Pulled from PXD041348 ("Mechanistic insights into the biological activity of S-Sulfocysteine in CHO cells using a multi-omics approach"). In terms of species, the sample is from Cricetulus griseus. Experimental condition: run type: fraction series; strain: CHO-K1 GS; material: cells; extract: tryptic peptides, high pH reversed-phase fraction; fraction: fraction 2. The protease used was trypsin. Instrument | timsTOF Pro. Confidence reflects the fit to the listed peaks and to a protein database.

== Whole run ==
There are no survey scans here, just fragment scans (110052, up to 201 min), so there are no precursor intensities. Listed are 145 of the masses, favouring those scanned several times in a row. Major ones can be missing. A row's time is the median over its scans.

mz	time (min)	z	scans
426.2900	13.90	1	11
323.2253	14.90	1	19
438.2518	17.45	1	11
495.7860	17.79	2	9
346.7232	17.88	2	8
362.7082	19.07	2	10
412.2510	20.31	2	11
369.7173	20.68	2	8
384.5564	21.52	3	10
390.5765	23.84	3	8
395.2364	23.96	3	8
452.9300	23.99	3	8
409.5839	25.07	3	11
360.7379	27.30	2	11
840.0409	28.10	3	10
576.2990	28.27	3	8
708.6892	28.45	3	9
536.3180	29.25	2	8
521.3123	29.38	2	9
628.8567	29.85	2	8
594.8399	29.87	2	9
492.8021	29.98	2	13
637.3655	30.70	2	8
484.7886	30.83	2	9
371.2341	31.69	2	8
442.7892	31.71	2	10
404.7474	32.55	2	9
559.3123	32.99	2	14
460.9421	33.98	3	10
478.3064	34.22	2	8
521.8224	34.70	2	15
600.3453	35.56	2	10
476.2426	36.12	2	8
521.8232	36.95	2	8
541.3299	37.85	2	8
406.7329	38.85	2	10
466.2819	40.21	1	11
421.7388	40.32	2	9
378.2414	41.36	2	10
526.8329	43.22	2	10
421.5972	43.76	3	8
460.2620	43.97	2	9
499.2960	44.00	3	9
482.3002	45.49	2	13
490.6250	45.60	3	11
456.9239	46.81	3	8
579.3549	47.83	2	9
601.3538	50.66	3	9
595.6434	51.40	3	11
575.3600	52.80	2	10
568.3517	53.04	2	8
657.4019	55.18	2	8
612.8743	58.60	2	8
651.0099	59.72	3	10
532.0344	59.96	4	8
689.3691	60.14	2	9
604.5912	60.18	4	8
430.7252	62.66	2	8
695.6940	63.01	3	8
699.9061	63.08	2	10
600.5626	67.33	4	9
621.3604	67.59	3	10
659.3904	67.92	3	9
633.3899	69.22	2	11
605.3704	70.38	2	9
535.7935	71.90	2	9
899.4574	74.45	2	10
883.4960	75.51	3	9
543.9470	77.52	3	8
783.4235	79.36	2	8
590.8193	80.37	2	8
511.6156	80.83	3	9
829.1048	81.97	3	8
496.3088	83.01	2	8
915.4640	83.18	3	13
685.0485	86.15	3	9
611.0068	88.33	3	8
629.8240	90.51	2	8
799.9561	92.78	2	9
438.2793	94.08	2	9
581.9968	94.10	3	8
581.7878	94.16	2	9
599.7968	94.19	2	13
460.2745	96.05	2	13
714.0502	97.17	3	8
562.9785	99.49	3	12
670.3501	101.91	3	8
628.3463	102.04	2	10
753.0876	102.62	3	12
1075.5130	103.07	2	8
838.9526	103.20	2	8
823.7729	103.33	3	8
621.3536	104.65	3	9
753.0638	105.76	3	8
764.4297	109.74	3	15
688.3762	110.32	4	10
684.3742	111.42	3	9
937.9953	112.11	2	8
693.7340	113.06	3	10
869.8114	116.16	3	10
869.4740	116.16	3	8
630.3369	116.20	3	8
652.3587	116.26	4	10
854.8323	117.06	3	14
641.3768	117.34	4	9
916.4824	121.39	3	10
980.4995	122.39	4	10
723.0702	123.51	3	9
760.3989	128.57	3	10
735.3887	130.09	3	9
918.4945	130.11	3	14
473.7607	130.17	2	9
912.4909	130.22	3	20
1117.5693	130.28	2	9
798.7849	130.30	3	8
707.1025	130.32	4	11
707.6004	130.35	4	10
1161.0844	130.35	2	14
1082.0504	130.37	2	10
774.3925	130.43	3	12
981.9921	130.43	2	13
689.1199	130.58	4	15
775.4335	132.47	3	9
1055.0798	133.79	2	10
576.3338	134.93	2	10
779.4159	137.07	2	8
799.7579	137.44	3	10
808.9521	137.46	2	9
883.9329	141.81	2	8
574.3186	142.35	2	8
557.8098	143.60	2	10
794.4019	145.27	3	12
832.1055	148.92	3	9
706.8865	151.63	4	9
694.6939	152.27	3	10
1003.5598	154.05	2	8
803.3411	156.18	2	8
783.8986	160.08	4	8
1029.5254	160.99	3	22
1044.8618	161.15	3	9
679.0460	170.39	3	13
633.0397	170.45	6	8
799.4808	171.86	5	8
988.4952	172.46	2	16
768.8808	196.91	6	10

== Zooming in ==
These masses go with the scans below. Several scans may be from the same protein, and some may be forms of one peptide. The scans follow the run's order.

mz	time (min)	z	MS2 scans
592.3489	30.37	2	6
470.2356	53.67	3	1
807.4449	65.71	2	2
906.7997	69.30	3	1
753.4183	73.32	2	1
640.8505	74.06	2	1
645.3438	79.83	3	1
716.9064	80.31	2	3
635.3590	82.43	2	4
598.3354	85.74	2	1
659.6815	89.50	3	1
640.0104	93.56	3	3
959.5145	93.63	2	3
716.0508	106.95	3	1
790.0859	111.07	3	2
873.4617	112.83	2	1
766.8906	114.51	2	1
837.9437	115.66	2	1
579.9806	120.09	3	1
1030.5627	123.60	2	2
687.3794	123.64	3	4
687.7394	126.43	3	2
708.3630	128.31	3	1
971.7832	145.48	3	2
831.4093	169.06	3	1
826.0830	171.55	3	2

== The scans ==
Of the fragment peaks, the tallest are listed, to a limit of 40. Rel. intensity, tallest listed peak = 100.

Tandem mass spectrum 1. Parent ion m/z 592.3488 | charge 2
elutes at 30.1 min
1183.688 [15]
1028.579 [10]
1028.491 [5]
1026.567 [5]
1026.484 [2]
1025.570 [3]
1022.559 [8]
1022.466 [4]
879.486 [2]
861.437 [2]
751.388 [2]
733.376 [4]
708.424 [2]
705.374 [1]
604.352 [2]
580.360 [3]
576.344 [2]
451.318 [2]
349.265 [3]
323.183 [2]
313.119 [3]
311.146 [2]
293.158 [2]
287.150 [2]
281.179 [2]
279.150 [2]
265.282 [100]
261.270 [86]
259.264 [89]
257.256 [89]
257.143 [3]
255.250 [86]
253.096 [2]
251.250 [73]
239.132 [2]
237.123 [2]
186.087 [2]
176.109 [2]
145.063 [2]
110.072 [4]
Call: unassigned

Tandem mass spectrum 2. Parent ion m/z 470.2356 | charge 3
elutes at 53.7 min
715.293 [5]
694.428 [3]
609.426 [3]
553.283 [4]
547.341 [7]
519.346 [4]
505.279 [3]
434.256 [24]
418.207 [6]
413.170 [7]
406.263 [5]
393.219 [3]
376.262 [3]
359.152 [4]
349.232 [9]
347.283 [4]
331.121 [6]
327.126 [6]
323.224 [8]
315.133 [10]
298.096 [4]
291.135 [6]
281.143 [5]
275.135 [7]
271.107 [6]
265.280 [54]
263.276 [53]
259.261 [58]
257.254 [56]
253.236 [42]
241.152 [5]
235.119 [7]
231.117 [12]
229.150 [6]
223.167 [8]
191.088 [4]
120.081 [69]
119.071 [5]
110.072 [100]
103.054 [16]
Call: [TMTpro]-ELFC[Carbamidomethyl]HNER
Estimated confidence: probable
Labelled peaks: 110.07 imm H, 120.08 imm F, 406.26 a1, 418.21 y3, 434.26 b1, 519.35 a2, 547.34 b2, 553.28 b6 2+, 715.29 y5

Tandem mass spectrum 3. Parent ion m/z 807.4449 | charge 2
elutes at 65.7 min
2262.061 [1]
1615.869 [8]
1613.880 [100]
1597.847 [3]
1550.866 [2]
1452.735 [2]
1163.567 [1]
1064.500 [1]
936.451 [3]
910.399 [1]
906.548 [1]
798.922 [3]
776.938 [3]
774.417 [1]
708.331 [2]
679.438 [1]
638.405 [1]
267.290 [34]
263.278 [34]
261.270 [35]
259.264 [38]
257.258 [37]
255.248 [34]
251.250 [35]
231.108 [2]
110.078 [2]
Call: [TMTpro]-NC[Carbamidomethyl]EVEQVK[TMTpro]
Estimated confidence: probable
Labelled peaks: 708.33 b3, 1064.50 b6, 1163.57 b7, 1613.88 prec

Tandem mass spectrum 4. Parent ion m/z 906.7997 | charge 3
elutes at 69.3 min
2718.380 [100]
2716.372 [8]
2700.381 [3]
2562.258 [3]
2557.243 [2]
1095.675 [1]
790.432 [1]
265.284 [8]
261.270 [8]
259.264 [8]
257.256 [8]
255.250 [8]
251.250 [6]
Call: [TMTpro]-TEQK[TMTpro]PGSAGDGSTASFPETSR
Estimated confidence: uncertain
Labelled peaks: 790.43 b10 2+, 1095.68 b4, 2718.38 prec

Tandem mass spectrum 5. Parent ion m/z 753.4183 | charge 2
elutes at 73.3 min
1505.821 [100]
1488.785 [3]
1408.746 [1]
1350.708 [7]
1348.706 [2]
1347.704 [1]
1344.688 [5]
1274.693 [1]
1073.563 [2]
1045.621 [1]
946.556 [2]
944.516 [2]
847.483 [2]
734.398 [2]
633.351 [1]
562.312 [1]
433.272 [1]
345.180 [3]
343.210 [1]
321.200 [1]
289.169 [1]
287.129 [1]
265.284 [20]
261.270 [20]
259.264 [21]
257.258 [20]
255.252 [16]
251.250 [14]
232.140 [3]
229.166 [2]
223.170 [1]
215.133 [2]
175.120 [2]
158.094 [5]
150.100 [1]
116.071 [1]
Call: [TMTpro]-QEATLVVGGDGR
Estimated confidence: probable
Labelled peaks: 158.09 y1-NH3, 175.12 y1, 232.14 y2, 433.27 b1, 562.31 b2, 633.35 b3, 734.40 b4, 847.48 b5, 944.52 y10, 946.56 b6, 1045.62 b7, 1073.56 y11, 1274.69 b10, 1505.82 prec

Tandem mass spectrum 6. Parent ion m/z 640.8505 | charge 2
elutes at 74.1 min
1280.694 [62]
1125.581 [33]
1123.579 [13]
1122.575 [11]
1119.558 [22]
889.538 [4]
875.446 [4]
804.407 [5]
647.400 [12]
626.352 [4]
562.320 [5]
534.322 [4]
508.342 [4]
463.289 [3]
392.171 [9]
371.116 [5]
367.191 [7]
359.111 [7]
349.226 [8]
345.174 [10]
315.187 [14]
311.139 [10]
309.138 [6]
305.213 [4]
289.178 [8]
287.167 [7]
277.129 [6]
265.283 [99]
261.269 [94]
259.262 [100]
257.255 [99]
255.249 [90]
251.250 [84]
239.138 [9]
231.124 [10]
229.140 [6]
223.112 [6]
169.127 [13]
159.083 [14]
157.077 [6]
Call: [TMTpro]-TAGLLEGC[Carbamidomethyl]R
Estimated confidence: probable
Labelled peaks: 305.21 intact tag, 309.14 y5-NH3 2+, 392.17 y3, 534.32 b3, 647.40 b4, 804.41 y7, 875.45 y8, 889.54 b6, 1280.69 prec

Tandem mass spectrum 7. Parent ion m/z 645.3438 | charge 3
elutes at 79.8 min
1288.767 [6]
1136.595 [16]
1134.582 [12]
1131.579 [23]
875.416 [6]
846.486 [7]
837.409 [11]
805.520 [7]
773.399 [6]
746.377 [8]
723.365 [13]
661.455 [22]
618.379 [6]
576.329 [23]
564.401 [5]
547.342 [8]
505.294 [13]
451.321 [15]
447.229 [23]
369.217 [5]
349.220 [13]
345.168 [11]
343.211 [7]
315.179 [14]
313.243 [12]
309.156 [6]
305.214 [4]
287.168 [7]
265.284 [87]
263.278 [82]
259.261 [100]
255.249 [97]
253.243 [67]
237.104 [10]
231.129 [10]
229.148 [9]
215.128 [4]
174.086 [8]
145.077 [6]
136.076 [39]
Call: [TMTpro]-AEAM[Oxidation]NYEGSPIK[TMTpro]
Estimated confidence: secure
Labelled peaks: 136.08 imm Y, 305.21 intact tag, 451.32 y1, 505.29 b2, 564.40 y2, 576.33 b3, 661.46 y3, 723.37 b4, 837.41 b5

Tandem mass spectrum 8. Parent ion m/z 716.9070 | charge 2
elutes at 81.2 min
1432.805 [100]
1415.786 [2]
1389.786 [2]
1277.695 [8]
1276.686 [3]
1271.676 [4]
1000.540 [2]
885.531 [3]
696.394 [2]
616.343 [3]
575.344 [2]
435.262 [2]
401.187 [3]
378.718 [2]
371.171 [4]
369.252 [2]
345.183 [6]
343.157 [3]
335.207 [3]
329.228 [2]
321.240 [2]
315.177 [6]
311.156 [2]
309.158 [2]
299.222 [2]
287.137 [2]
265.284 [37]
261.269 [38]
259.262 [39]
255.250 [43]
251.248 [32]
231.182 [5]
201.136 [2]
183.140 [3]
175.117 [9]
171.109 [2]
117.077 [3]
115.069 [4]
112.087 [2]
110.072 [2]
Call: [TMTpro]-QAALEAGLAER
Estimated confidence: probable
Labelled peaks: 112.09 imm R-NH3, 175.12 y1, 287.14 y2-NH3, 575.34 b3, 616.34 y6, 1000.54 y10, 1432.81 prec

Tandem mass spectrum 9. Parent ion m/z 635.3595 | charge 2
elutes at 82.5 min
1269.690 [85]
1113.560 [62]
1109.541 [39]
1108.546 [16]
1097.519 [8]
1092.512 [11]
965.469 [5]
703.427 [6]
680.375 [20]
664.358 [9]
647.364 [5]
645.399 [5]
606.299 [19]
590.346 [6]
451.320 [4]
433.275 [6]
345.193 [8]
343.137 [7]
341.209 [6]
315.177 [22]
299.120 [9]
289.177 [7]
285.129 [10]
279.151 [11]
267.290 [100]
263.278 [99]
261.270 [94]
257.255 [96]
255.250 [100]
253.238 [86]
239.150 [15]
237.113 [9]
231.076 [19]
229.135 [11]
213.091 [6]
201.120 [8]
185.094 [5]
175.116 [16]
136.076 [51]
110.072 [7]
Call: [TMTpro]-GLDIYQTR
Estimated confidence: uncertain
Labelled peaks: 136.08 imm Y, 175.12 y1, 590.35 b3, 680.38 y5, 703.43 b4

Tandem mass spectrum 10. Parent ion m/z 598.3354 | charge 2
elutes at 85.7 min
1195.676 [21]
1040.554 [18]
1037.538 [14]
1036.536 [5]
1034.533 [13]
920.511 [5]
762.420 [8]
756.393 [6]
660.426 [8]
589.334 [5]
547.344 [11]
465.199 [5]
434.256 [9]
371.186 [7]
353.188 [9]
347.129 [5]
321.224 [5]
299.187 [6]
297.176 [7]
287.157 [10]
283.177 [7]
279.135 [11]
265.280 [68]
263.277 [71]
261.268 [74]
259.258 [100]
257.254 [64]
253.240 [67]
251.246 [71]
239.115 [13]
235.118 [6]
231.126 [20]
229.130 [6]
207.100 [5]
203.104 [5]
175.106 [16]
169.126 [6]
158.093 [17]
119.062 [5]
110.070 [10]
Call: [TMTpro]-ELLMETR
Estimated confidence: probable
Labelled peaks: 158.09 y1-NH3, 434.26 b1, 547.34 b2, 589.33 prec-H2O 2+, 660.43 b3, 762.42 y6, 920.51 b5, 1195.68 prec

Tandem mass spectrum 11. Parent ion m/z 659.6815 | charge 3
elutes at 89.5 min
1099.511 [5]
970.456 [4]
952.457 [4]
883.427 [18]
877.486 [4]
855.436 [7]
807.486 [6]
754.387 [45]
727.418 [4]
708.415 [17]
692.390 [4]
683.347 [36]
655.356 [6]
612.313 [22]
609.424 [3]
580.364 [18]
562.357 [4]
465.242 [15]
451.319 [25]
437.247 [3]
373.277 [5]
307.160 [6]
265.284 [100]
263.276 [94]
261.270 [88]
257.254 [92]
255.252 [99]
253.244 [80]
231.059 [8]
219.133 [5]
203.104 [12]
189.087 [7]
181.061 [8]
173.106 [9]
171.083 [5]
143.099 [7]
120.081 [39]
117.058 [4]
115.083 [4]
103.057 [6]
Call: [TMTpro]-C[Carbamidomethyl]FAAESEAVQEK[TMTpro]
Estimated confidence: secure
Labelled peaks: 120.08 imm F, 437.25 a1, 451.32 y1, 465.24 b1, 562.36 y2-H2O, 580.36 y2, 612.31 b2, 655.36 a3, 683.35 b3, 708.42 y3, 754.39 b4, 807.49 y4, 855.44 a5, 883.43 b5, 952.46 b6-H2O, 970.46 b6, 1099.51 b7

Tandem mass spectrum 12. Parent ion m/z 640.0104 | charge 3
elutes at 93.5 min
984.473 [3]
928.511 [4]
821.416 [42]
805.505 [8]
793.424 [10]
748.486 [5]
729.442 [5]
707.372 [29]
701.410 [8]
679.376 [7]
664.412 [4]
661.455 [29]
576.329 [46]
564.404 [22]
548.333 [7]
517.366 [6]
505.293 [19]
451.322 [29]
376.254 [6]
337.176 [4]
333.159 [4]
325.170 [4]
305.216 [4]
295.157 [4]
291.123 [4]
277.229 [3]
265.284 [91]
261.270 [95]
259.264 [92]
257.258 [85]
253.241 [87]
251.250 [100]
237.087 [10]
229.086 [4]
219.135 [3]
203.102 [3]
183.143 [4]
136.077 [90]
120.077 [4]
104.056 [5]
Compared with scan 7, this peptide measures about 16.00 Da lighter. Shared peaks include that scan's b2, b3, y1, y2 and y3. Moved by the same mass: scan 7's b4 to 707.37, b5 to 821.42.
Call: [TMTpro]-AEAMNYEGSPIK[TMTpro]
Estimated confidence: secure
Labelled peaks: 136.08 imm Y, 305.22 intact tag, 376.25 b1, 451.32 y1, 505.29 b2, 548.33 a3, 564.40 y2, 576.33 b3, 661.46 y3, 679.38 a4, 707.37 b4, 748.49 y4, 805.51 y5, 821.42 b5, 984.47 b6

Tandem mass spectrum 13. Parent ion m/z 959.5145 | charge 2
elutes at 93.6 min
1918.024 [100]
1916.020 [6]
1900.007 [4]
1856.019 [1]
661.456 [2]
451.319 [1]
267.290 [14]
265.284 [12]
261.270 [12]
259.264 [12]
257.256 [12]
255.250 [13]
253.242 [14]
Call: [TMTpro]-AEAMNYEGSPIK[TMTpro]
Estimated confidence: uncertain
Labelled peaks: 451.32 y1, 661.46 y3, 1918.02 prec

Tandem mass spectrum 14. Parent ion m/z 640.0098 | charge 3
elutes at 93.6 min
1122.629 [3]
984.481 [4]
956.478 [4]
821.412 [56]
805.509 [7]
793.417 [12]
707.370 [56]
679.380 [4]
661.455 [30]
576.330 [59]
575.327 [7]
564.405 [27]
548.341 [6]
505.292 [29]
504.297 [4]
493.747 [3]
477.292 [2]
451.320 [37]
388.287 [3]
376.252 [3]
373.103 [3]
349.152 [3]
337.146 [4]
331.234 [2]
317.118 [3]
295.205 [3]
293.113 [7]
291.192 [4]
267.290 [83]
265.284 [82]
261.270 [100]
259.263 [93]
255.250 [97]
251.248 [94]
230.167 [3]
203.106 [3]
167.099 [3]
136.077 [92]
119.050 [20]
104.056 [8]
The same precursor as scan 12 and at about the same time. Recurring here: that scan's b3, b4, b5, b6, y1, y2, y3 and y5.
Call: [TMTpro]-AEAMNYEGSPIK[TMTpro]
Estimated confidence: secure
Labelled peaks: 136.08 imm Y, 331.23 y3 2+, 376.25 b1, 451.32 y1, 477.29 a2, 505.29 b2, 548.34 a3, 564.41 y2, 576.33 b3, 661.46 y3, 679.38 a4, 707.37 b4, 793.42 a5, 805.51 y5, 821.41 b5, 956.48 a6, 984.48 b6

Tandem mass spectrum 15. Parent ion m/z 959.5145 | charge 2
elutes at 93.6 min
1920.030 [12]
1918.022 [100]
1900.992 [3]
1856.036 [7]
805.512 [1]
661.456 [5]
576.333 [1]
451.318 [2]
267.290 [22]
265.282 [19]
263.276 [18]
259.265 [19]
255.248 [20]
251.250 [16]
Same neutral mass as scan 12, in a different charge state and at about the same time. Shared peaks include that scan's b3, y1, y3 and y5.
Call: [TMTpro]-AEAMNYEGSPIK[TMTpro]
Estimated confidence: probable
Labelled peaks: 451.32 y1, 576.33 b3, 661.46 y3, 805.51 y5, 1918.02 prec

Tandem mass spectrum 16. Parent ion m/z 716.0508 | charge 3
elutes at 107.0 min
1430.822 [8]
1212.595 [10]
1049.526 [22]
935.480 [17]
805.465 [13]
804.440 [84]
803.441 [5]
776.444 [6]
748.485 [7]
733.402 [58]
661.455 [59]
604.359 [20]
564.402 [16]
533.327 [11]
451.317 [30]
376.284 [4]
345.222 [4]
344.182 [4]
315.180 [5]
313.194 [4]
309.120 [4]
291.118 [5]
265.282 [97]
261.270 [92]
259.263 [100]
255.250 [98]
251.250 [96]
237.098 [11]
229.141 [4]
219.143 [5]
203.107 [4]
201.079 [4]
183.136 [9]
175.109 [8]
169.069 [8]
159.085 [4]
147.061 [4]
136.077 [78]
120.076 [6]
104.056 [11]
Relative to scan 15, this peptide measures about 228.12 Da heavier. Shared peaks include scan 15's y1 and y3. Moved by the same mass: scan 15's b3 to 804.44 (b5 here).
Call: [TMTpro]-VEAEAMNYEGSPIK[TMTpro]
Estimated confidence: secure
Labelled peaks: 136.08 imm Y, 376.28 a1, 451.32 y1, 533.33 b2, 564.40 y2, 604.36 b3, 661.46 y3, 733.40 b4, 748.49 y4, 776.44 a5, 804.44 b5, 935.48 b6, 1049.53 b7, 1212.60 b8

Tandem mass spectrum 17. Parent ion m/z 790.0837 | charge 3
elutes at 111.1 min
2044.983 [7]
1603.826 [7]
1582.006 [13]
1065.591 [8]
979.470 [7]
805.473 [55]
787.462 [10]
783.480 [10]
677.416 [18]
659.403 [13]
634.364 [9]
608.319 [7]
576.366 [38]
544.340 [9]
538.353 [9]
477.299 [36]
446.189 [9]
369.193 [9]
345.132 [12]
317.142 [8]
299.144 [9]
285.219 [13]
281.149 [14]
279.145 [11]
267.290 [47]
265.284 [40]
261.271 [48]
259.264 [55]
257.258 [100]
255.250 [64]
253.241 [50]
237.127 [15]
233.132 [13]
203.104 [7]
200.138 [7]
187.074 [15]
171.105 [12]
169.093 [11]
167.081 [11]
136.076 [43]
Call: [TMTpro]-TAVTQPYVGTNTTENLAVAN
Estimated confidence: probable
Labelled peaks: 136.08 imm Y, 187.07 y2-NH3, 446.19 internal-NTTE, 477.30 b2, 576.37 b3, 659.40 b4-H2O, 677.42 b4, 787.46 b5-H2O, 805.47 b5, 1065.59 b7

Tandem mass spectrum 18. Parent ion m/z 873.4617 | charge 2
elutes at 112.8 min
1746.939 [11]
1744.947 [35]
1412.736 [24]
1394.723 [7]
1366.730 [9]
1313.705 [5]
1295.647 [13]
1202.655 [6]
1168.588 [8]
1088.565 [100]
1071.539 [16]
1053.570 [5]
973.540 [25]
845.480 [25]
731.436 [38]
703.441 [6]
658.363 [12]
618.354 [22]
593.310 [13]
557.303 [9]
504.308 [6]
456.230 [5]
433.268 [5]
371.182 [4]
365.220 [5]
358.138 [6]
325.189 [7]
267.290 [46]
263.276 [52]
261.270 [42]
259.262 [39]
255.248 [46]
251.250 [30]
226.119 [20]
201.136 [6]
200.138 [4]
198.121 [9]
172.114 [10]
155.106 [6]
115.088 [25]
Call: [TMTpro]-GAANINQDPQVMLA
Estimated confidence: secure
Labelled peaks: 325.19 internal-PQV, 358.14 internal-NQD, 433.27 b2, 456.23 internal-PQVM, 504.31 b3, 618.35 b4, 658.36 y6, 703.44 a5, 731.44 b5, 845.48 b6, 973.54 b7, 1071.54 b8-NH3, 1088.57 b8, 1168.59 b9-NH3, 1394.72 b11-H2O, 1412.74 b11

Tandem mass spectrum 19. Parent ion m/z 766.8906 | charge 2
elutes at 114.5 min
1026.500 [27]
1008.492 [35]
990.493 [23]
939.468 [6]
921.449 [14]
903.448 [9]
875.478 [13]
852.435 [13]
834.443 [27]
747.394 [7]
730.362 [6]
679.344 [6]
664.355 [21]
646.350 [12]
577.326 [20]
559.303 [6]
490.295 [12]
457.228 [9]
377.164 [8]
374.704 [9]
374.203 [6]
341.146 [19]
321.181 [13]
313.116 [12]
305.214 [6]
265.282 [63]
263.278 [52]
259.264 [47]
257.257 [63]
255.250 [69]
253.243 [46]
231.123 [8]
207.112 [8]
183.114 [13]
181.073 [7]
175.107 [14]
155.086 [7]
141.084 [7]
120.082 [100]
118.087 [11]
Call: [TMTpro]-NASSTSSSFLEV
Estimated confidence: secure
Labelled peaks: 118.09 y1, 120.08 imm F, 305.21 intact tag, 490.30 b2, 577.33 b3, 646.35 b4-H2O, 664.36 b4, 747.39 b5-H2O, 852.44 b6, 921.45 b7-H2O, 939.47 b7, 1008.49 b8-H2O, 1026.50 b8

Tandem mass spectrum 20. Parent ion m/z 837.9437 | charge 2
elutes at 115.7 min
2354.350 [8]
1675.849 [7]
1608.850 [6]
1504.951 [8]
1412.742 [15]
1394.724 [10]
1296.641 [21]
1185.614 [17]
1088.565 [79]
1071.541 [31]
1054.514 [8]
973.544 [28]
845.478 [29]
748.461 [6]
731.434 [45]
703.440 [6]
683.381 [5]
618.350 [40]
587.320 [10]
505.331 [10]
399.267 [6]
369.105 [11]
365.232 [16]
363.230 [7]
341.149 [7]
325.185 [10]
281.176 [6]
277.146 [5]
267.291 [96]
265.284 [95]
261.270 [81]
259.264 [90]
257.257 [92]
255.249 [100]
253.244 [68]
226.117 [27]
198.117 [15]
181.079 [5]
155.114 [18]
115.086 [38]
Relative to scan 18, this peptide measures about 71.04 Da lighter. Recurring here: that scan's b4, b5, b6, b7, b8 and b11. Shifted by that mass: that scan's y6 to 587.32 (y5 here).
Call: [TMTpro]-GAANINQDPQVML
Estimated confidence: secure
Labelled peaks: 325.19 internal-PQV, 587.32 y5, 618.35 b4, 703.44 a5, 731.43 b5, 845.48 b6, 973.54 b7, 1071.54 b8-NH3, 1088.57 b8, 1185.61 b9, 1296.64 b10-NH3, 1394.72 b11-H2O, 1412.74 b11

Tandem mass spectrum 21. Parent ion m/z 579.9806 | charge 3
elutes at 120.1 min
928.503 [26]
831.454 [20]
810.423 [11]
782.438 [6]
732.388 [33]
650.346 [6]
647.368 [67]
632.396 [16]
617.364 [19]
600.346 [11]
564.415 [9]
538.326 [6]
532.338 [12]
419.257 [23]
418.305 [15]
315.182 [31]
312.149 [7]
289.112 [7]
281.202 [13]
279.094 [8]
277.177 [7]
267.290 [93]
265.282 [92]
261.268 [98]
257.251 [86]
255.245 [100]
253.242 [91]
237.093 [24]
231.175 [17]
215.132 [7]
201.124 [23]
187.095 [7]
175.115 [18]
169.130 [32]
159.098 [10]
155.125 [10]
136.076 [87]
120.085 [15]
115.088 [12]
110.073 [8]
Call: [TMTpro]-NIDYPVDLEISR
Estimated confidence: secure
Labelled peaks: 136.08 imm Y, 419.26 b1, 532.34 b2, 617.36 y5, 647.37 b3, 732.39 y6, 782.44 a4, 810.42 b4, 831.45 y7, 928.50 y8

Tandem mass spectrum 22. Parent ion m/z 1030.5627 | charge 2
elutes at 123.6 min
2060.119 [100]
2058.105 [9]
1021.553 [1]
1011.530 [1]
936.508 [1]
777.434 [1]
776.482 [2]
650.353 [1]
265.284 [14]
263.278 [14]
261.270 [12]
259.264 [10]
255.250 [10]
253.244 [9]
Call: [TMTpro]-TIEEYAIC[Carbamidomethyl]PDLK[TMTpro]
Estimated confidence: probable
Labelled peaks: 776.48 y4, 777.43 b4, 936.51 y5, 1011.53 b6, 1021.55 prec-H2O 2+, 2060.12 prec

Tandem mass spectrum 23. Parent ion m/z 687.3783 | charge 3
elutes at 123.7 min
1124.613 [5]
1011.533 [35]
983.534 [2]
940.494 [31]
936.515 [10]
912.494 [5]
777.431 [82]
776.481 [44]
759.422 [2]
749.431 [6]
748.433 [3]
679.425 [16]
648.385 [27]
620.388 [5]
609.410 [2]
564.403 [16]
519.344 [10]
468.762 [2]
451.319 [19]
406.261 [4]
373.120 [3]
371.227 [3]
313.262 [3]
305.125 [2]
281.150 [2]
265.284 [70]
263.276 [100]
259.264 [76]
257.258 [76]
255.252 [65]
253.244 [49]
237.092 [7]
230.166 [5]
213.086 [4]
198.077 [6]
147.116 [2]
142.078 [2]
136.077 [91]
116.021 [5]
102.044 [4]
Same neutral mass as scan 22, at another charge and at about the same time. Shared peaks include that scan's b4, b6, y4 and y5.
Call: [TMTpro]-TIEEYAIC[Carbamidomethyl]PDLK[TMTpro]
Estimated confidence: secure
Labelled peaks: 136.08 imm Y, 213.09 internal-PD, 373.12 internal-C[Carbamidomethyl]PD, 406.26 b1, 451.32 y1, 468.76 y5 2+, 519.34 b2, 564.40 y2, 620.39 a3, 648.39 b3, 679.43 y3, 749.43 a4, 759.42 b4-H2O, 776.48 y4, 777.43 b4, 912.49 a5, 936.52 y5, 940.49 b5, 983.53 a6, 1011.53 b6, 1124.61 b7

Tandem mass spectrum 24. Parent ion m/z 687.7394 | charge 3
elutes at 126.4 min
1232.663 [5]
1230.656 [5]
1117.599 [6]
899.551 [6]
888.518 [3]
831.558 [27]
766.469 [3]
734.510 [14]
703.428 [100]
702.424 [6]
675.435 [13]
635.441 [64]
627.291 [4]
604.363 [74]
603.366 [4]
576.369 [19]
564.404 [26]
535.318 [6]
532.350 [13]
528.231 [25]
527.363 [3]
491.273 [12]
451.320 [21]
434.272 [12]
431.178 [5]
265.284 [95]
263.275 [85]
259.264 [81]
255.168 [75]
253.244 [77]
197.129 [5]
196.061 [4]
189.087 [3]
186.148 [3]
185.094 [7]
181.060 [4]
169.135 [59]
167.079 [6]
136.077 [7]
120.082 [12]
Call: [TMTpro]-EGLVPVSEDPVAIK[TMTpro]
Estimated confidence: secure
Labelled peaks: 431.18 internal-VSED, 451.32 y1, 491.27 b2, 528.23 internal-PVSED, 564.40 y2, 576.37 a3, 604.36 b3, 635.44 y3, 675.44 a4, 703.43 b4, 734.51 y4, 831.56 y5, 899.55 b6, 1230.66 b9

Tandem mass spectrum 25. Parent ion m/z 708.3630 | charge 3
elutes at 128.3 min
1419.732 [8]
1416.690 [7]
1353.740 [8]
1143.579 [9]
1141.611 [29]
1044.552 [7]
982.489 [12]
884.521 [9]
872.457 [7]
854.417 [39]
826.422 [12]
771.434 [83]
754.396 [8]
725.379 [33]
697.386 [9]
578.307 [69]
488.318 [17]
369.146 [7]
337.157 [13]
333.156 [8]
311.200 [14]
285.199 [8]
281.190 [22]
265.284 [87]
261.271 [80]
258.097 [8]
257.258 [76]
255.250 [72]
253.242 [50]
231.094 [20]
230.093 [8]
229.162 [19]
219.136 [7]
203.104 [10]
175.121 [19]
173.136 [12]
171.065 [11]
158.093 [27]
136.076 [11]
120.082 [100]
Call: [TMTpro]-GTDFEQPC[Carbamidomethyl]LPADSLLR
Estimated confidence: secure
Labelled peaks: 120.08 imm F, 158.09 y1-NH3, 175.12 y1, 488.32 y4, 578.31 b3, 697.39 a4, 725.38 b4, 754.40 y7-NH3, 771.43 y7, 826.42 a5, 854.42 b5, 884.52 y8, 982.49 b6, 1044.55 y9, 1141.61 y10

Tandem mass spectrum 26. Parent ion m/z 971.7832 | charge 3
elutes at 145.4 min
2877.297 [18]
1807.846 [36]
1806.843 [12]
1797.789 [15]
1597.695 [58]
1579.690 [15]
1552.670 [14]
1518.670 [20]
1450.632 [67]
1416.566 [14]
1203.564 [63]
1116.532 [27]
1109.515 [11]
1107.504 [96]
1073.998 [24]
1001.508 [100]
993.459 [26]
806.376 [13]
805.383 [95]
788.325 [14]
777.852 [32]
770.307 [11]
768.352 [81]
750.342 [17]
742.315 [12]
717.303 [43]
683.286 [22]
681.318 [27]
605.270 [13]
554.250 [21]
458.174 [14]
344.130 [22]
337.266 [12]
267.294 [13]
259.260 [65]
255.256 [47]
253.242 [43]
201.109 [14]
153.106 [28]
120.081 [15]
Call: [TMTpro]-TC[Carbamidomethyl]DSPQNPMDFISDPVPDSSFPR
Estimated confidence: probable
Labelled peaks: 120.08 imm F, 344.13 internal-PMD, 458.17 internal-NPMD, 681.32 b3, 683.29 internal-PQNPMD, 750.34 b4-H2O, 768.35 b4, 805.38 y7, 993.46 b6, 1001.51 y9, 1107.50 b7, 1116.53 y10, 1203.56 y11, 1450.63 b10, 1579.69 b11-H2O, 1597.70 b11, 1797.79 b13, 1806.84 y16

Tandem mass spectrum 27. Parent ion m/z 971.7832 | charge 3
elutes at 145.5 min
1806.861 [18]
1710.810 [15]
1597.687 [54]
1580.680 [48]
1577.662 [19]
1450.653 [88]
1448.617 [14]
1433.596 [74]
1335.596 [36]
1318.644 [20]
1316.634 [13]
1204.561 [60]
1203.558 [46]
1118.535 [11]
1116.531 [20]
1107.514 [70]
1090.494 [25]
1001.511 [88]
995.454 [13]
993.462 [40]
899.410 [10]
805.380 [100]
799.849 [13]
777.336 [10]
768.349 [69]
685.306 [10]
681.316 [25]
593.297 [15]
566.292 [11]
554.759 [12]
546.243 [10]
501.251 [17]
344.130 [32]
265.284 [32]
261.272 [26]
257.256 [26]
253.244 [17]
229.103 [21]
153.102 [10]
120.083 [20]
Same precursor as scan 26 and at about the same time. Recurring here: that scan's b7, b10, b11, y7, y9, y10, y11 and y16.
Call: [TMTpro]-TC[Carbamidomethyl]DSPQNPMDFISDPVPDSSFPR
Estimated confidence: secure
Labelled peaks: 120.08 imm F, 501.25 y9 2+, 566.29 b2, 593.30 y5, 681.32 b3, 768.35 b4, 805.38 y7, 993.46 b6, 1001.51 y9, 1090.49 b7-NH3, 1107.51 b7, 1116.53 y10, 1203.56 y11, 1204.56 b8, 1316.63 y12, 1335.60 b9, 1433.60 b10-NH3, 1450.65 b10, 1580.68 b11-NH3, 1597.69 b11, 1710.81 b12, 1806.86 y16

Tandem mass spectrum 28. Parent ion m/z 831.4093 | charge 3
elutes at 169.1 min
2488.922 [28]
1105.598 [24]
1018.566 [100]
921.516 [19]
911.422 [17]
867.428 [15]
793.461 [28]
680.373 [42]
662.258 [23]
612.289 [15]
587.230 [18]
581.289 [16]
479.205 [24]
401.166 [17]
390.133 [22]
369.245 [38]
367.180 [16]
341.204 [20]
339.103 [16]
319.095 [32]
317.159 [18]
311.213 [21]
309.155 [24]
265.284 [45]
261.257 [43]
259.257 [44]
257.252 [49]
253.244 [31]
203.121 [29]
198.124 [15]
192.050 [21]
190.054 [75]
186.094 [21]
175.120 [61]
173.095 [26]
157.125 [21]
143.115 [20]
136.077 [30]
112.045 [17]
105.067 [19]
Call: [Acetyl]-M[Oxidation]EASQGLAEVEALSPQLAASYLR
Estimated confidence: probable
Labelled peaks: 136.08 imm Y, 175.12 y1, 190.05 b1, 319.10 b2, 390.13 b3, 662.26 b6, 680.37 y6, 793.46 y7, 921.52 y8, 1018.57 y9, 1105.60 y10

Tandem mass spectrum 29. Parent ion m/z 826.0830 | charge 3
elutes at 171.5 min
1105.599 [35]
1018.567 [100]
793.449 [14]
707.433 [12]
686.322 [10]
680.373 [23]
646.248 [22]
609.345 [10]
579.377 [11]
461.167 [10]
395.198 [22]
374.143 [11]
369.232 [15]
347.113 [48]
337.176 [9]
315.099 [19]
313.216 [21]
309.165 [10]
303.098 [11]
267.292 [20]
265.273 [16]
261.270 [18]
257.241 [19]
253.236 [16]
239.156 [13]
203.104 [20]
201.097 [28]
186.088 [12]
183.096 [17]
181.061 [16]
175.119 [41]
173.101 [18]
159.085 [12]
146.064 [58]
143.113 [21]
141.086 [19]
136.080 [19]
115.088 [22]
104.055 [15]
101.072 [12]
Against scan 28, the neutral mass is about 15.98 Da lighter. Recurring here: that scan's y1, y6, y7, y9 and y10.
Call: [Acetyl]-MEASQGLAEVEALSPQLAASYLR
Estimated confidence: probable
Labelled peaks: 101.07 imm Q, 104.06 imm M, 146.06 a1, 175.12 y1, 186.09 internal-QG, 303.10 b2, 374.14 b3, 461.17 b4, 609.35 y5, 646.25 b6, 680.37 y6, 793.45 y7, 1018.57 y9, 1105.60 y10

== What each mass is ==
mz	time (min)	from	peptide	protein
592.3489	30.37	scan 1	unknown	-
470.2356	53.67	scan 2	[TMTpro]-ELFC[Carbamidomethyl]HNER	Pisd
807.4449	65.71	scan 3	[TMTpro]-NC[Carbamidomethyl]EVEQVK[TMTpro]	Pisd
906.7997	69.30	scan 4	[TMTpro]-TEQK[TMTpro]PGSAGDGSTASFPETSR (uncertain)	ER membrane protein complex subunit 1 (A0A9J7FF31), if the peptide is right
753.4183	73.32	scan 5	[TMTpro]-QEATLVVGGDGR	Pgm1
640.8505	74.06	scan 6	[TMTpro]-TAGLLEGC[Carbamidomethyl]R	Kelch-like protein 36 (A0A061IES5)
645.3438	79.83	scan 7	[TMTpro]-AEAM[Oxidation]NYEGSPIK[TMTpro]	Nucleophosmin (A0A8C2LDB4)
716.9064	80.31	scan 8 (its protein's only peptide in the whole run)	[TMTpro]-QAALEAGLAER	Vars2 (rests on one peptide)
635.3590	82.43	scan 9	[TMTpro]-GLDIYQTR (only a guess)	ER membrane protein complex subunit 1 (A0A9J7FF31), if the peptide is right
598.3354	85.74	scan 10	[TMTpro]-ELLMETR	Ercc6l
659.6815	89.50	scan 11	[TMTpro]-C[Carbamidomethyl]FAAESEAVQEK[TMTpro]	Ercc6l
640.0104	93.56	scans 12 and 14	[TMTpro]-AEAMNYEGSPIK[TMTpro]	Nucleophosmin (A0A8C2LDB4)
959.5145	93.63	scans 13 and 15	[TMTpro]-AEAMNYEGSPIK[TMTpro]	Nucleophosmin (A0A8C2LDB4)
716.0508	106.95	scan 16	[TMTpro]-VEAEAMNYEGSPIK[TMTpro]	Nucleophosmin (A0A8C2LDB4)
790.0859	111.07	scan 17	[TMTpro]-TAVTQPYVGTNTTENLAVAN	Kelch-like protein 36 (A0A061IES5)
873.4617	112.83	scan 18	[TMTpro]-GAANINQDPQVMLA	Pgm1
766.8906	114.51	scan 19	[TMTpro]-NASSTSSSFLEV	Calcium-transporting ATPase (A0A8C2QPU1)
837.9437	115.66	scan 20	[TMTpro]-GAANINQDPQVML	Pgm1
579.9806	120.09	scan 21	[TMTpro]-NIDYPVDLEISR	Kelch-like protein 36 (A0A061IES5)
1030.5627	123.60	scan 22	[TMTpro]-TIEEYAIC[Carbamidomethyl]PDLK[TMTpro]	Pgm1
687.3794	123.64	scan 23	[TMTpro]-TIEEYAIC[Carbamidomethyl]PDLK[TMTpro]	Pgm1
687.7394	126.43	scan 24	[TMTpro]-EGLVPVSEDPVAIK[TMTpro]	Kelch-like protein 36 (A0A061IES5)
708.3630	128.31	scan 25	[TMTpro]-GTDFEQPC[Carbamidomethyl]LPADSLLR	Kelch-like protein 36 (A0A061IES5)
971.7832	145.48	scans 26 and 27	[TMTpro]-TC[Carbamidomethyl]DSPQNPMDFISDPVPDSSFPR	Kelch-like protein 36 (A0A061IES5)
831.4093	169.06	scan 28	[Acetyl]-M[Oxidation]EASQGLAEVEALSPQLAASYLR	Ercc6l
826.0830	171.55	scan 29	[Acetyl]-MEASQGLAEVEALSPQLAASYLR	Ercc6l

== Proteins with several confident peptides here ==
- Scans 2 and 3: 2 peptides of Phosphatidylserine decarboxylase proenzyme, mitochondrial (Pisd, P27465). These scans cover residues 202-209 and 297-304 of its 409 residues.
- Scans 5, 18, 20, 22 and 23: 4 peptides of Phosphoglucomutase-1 (Pgm1, A0A8C2N9R4). These scans cover residues 53-64, 153-164 and 524-537 of its 562 residues.
- Scans 6, 17, 21, 24, 25, 26 and 27: 6 peptides of Kelch-like protein 36 (H671_3g8749, A0A061IES5). These scans cover residues 874-896, 904-948, 1045-1058 and 1366-1377 of its 1461 residues.
- Scans 7, 12, 14, 15 and 16: 2 peptides of Nucleophosmin (LOC100761791, A0A8C2LDB4). These scans cover residues 60-73 of its 292 residues. Scan 13 may belong here too.
- Scans 10, 11, 28 and 29: 3 peptides of DNA excision repair protein ERCC-6-like (Ercc6l, G3I0H1). These scans cover residues 1-23, 396-402 and 839-850 of its 1249 residues.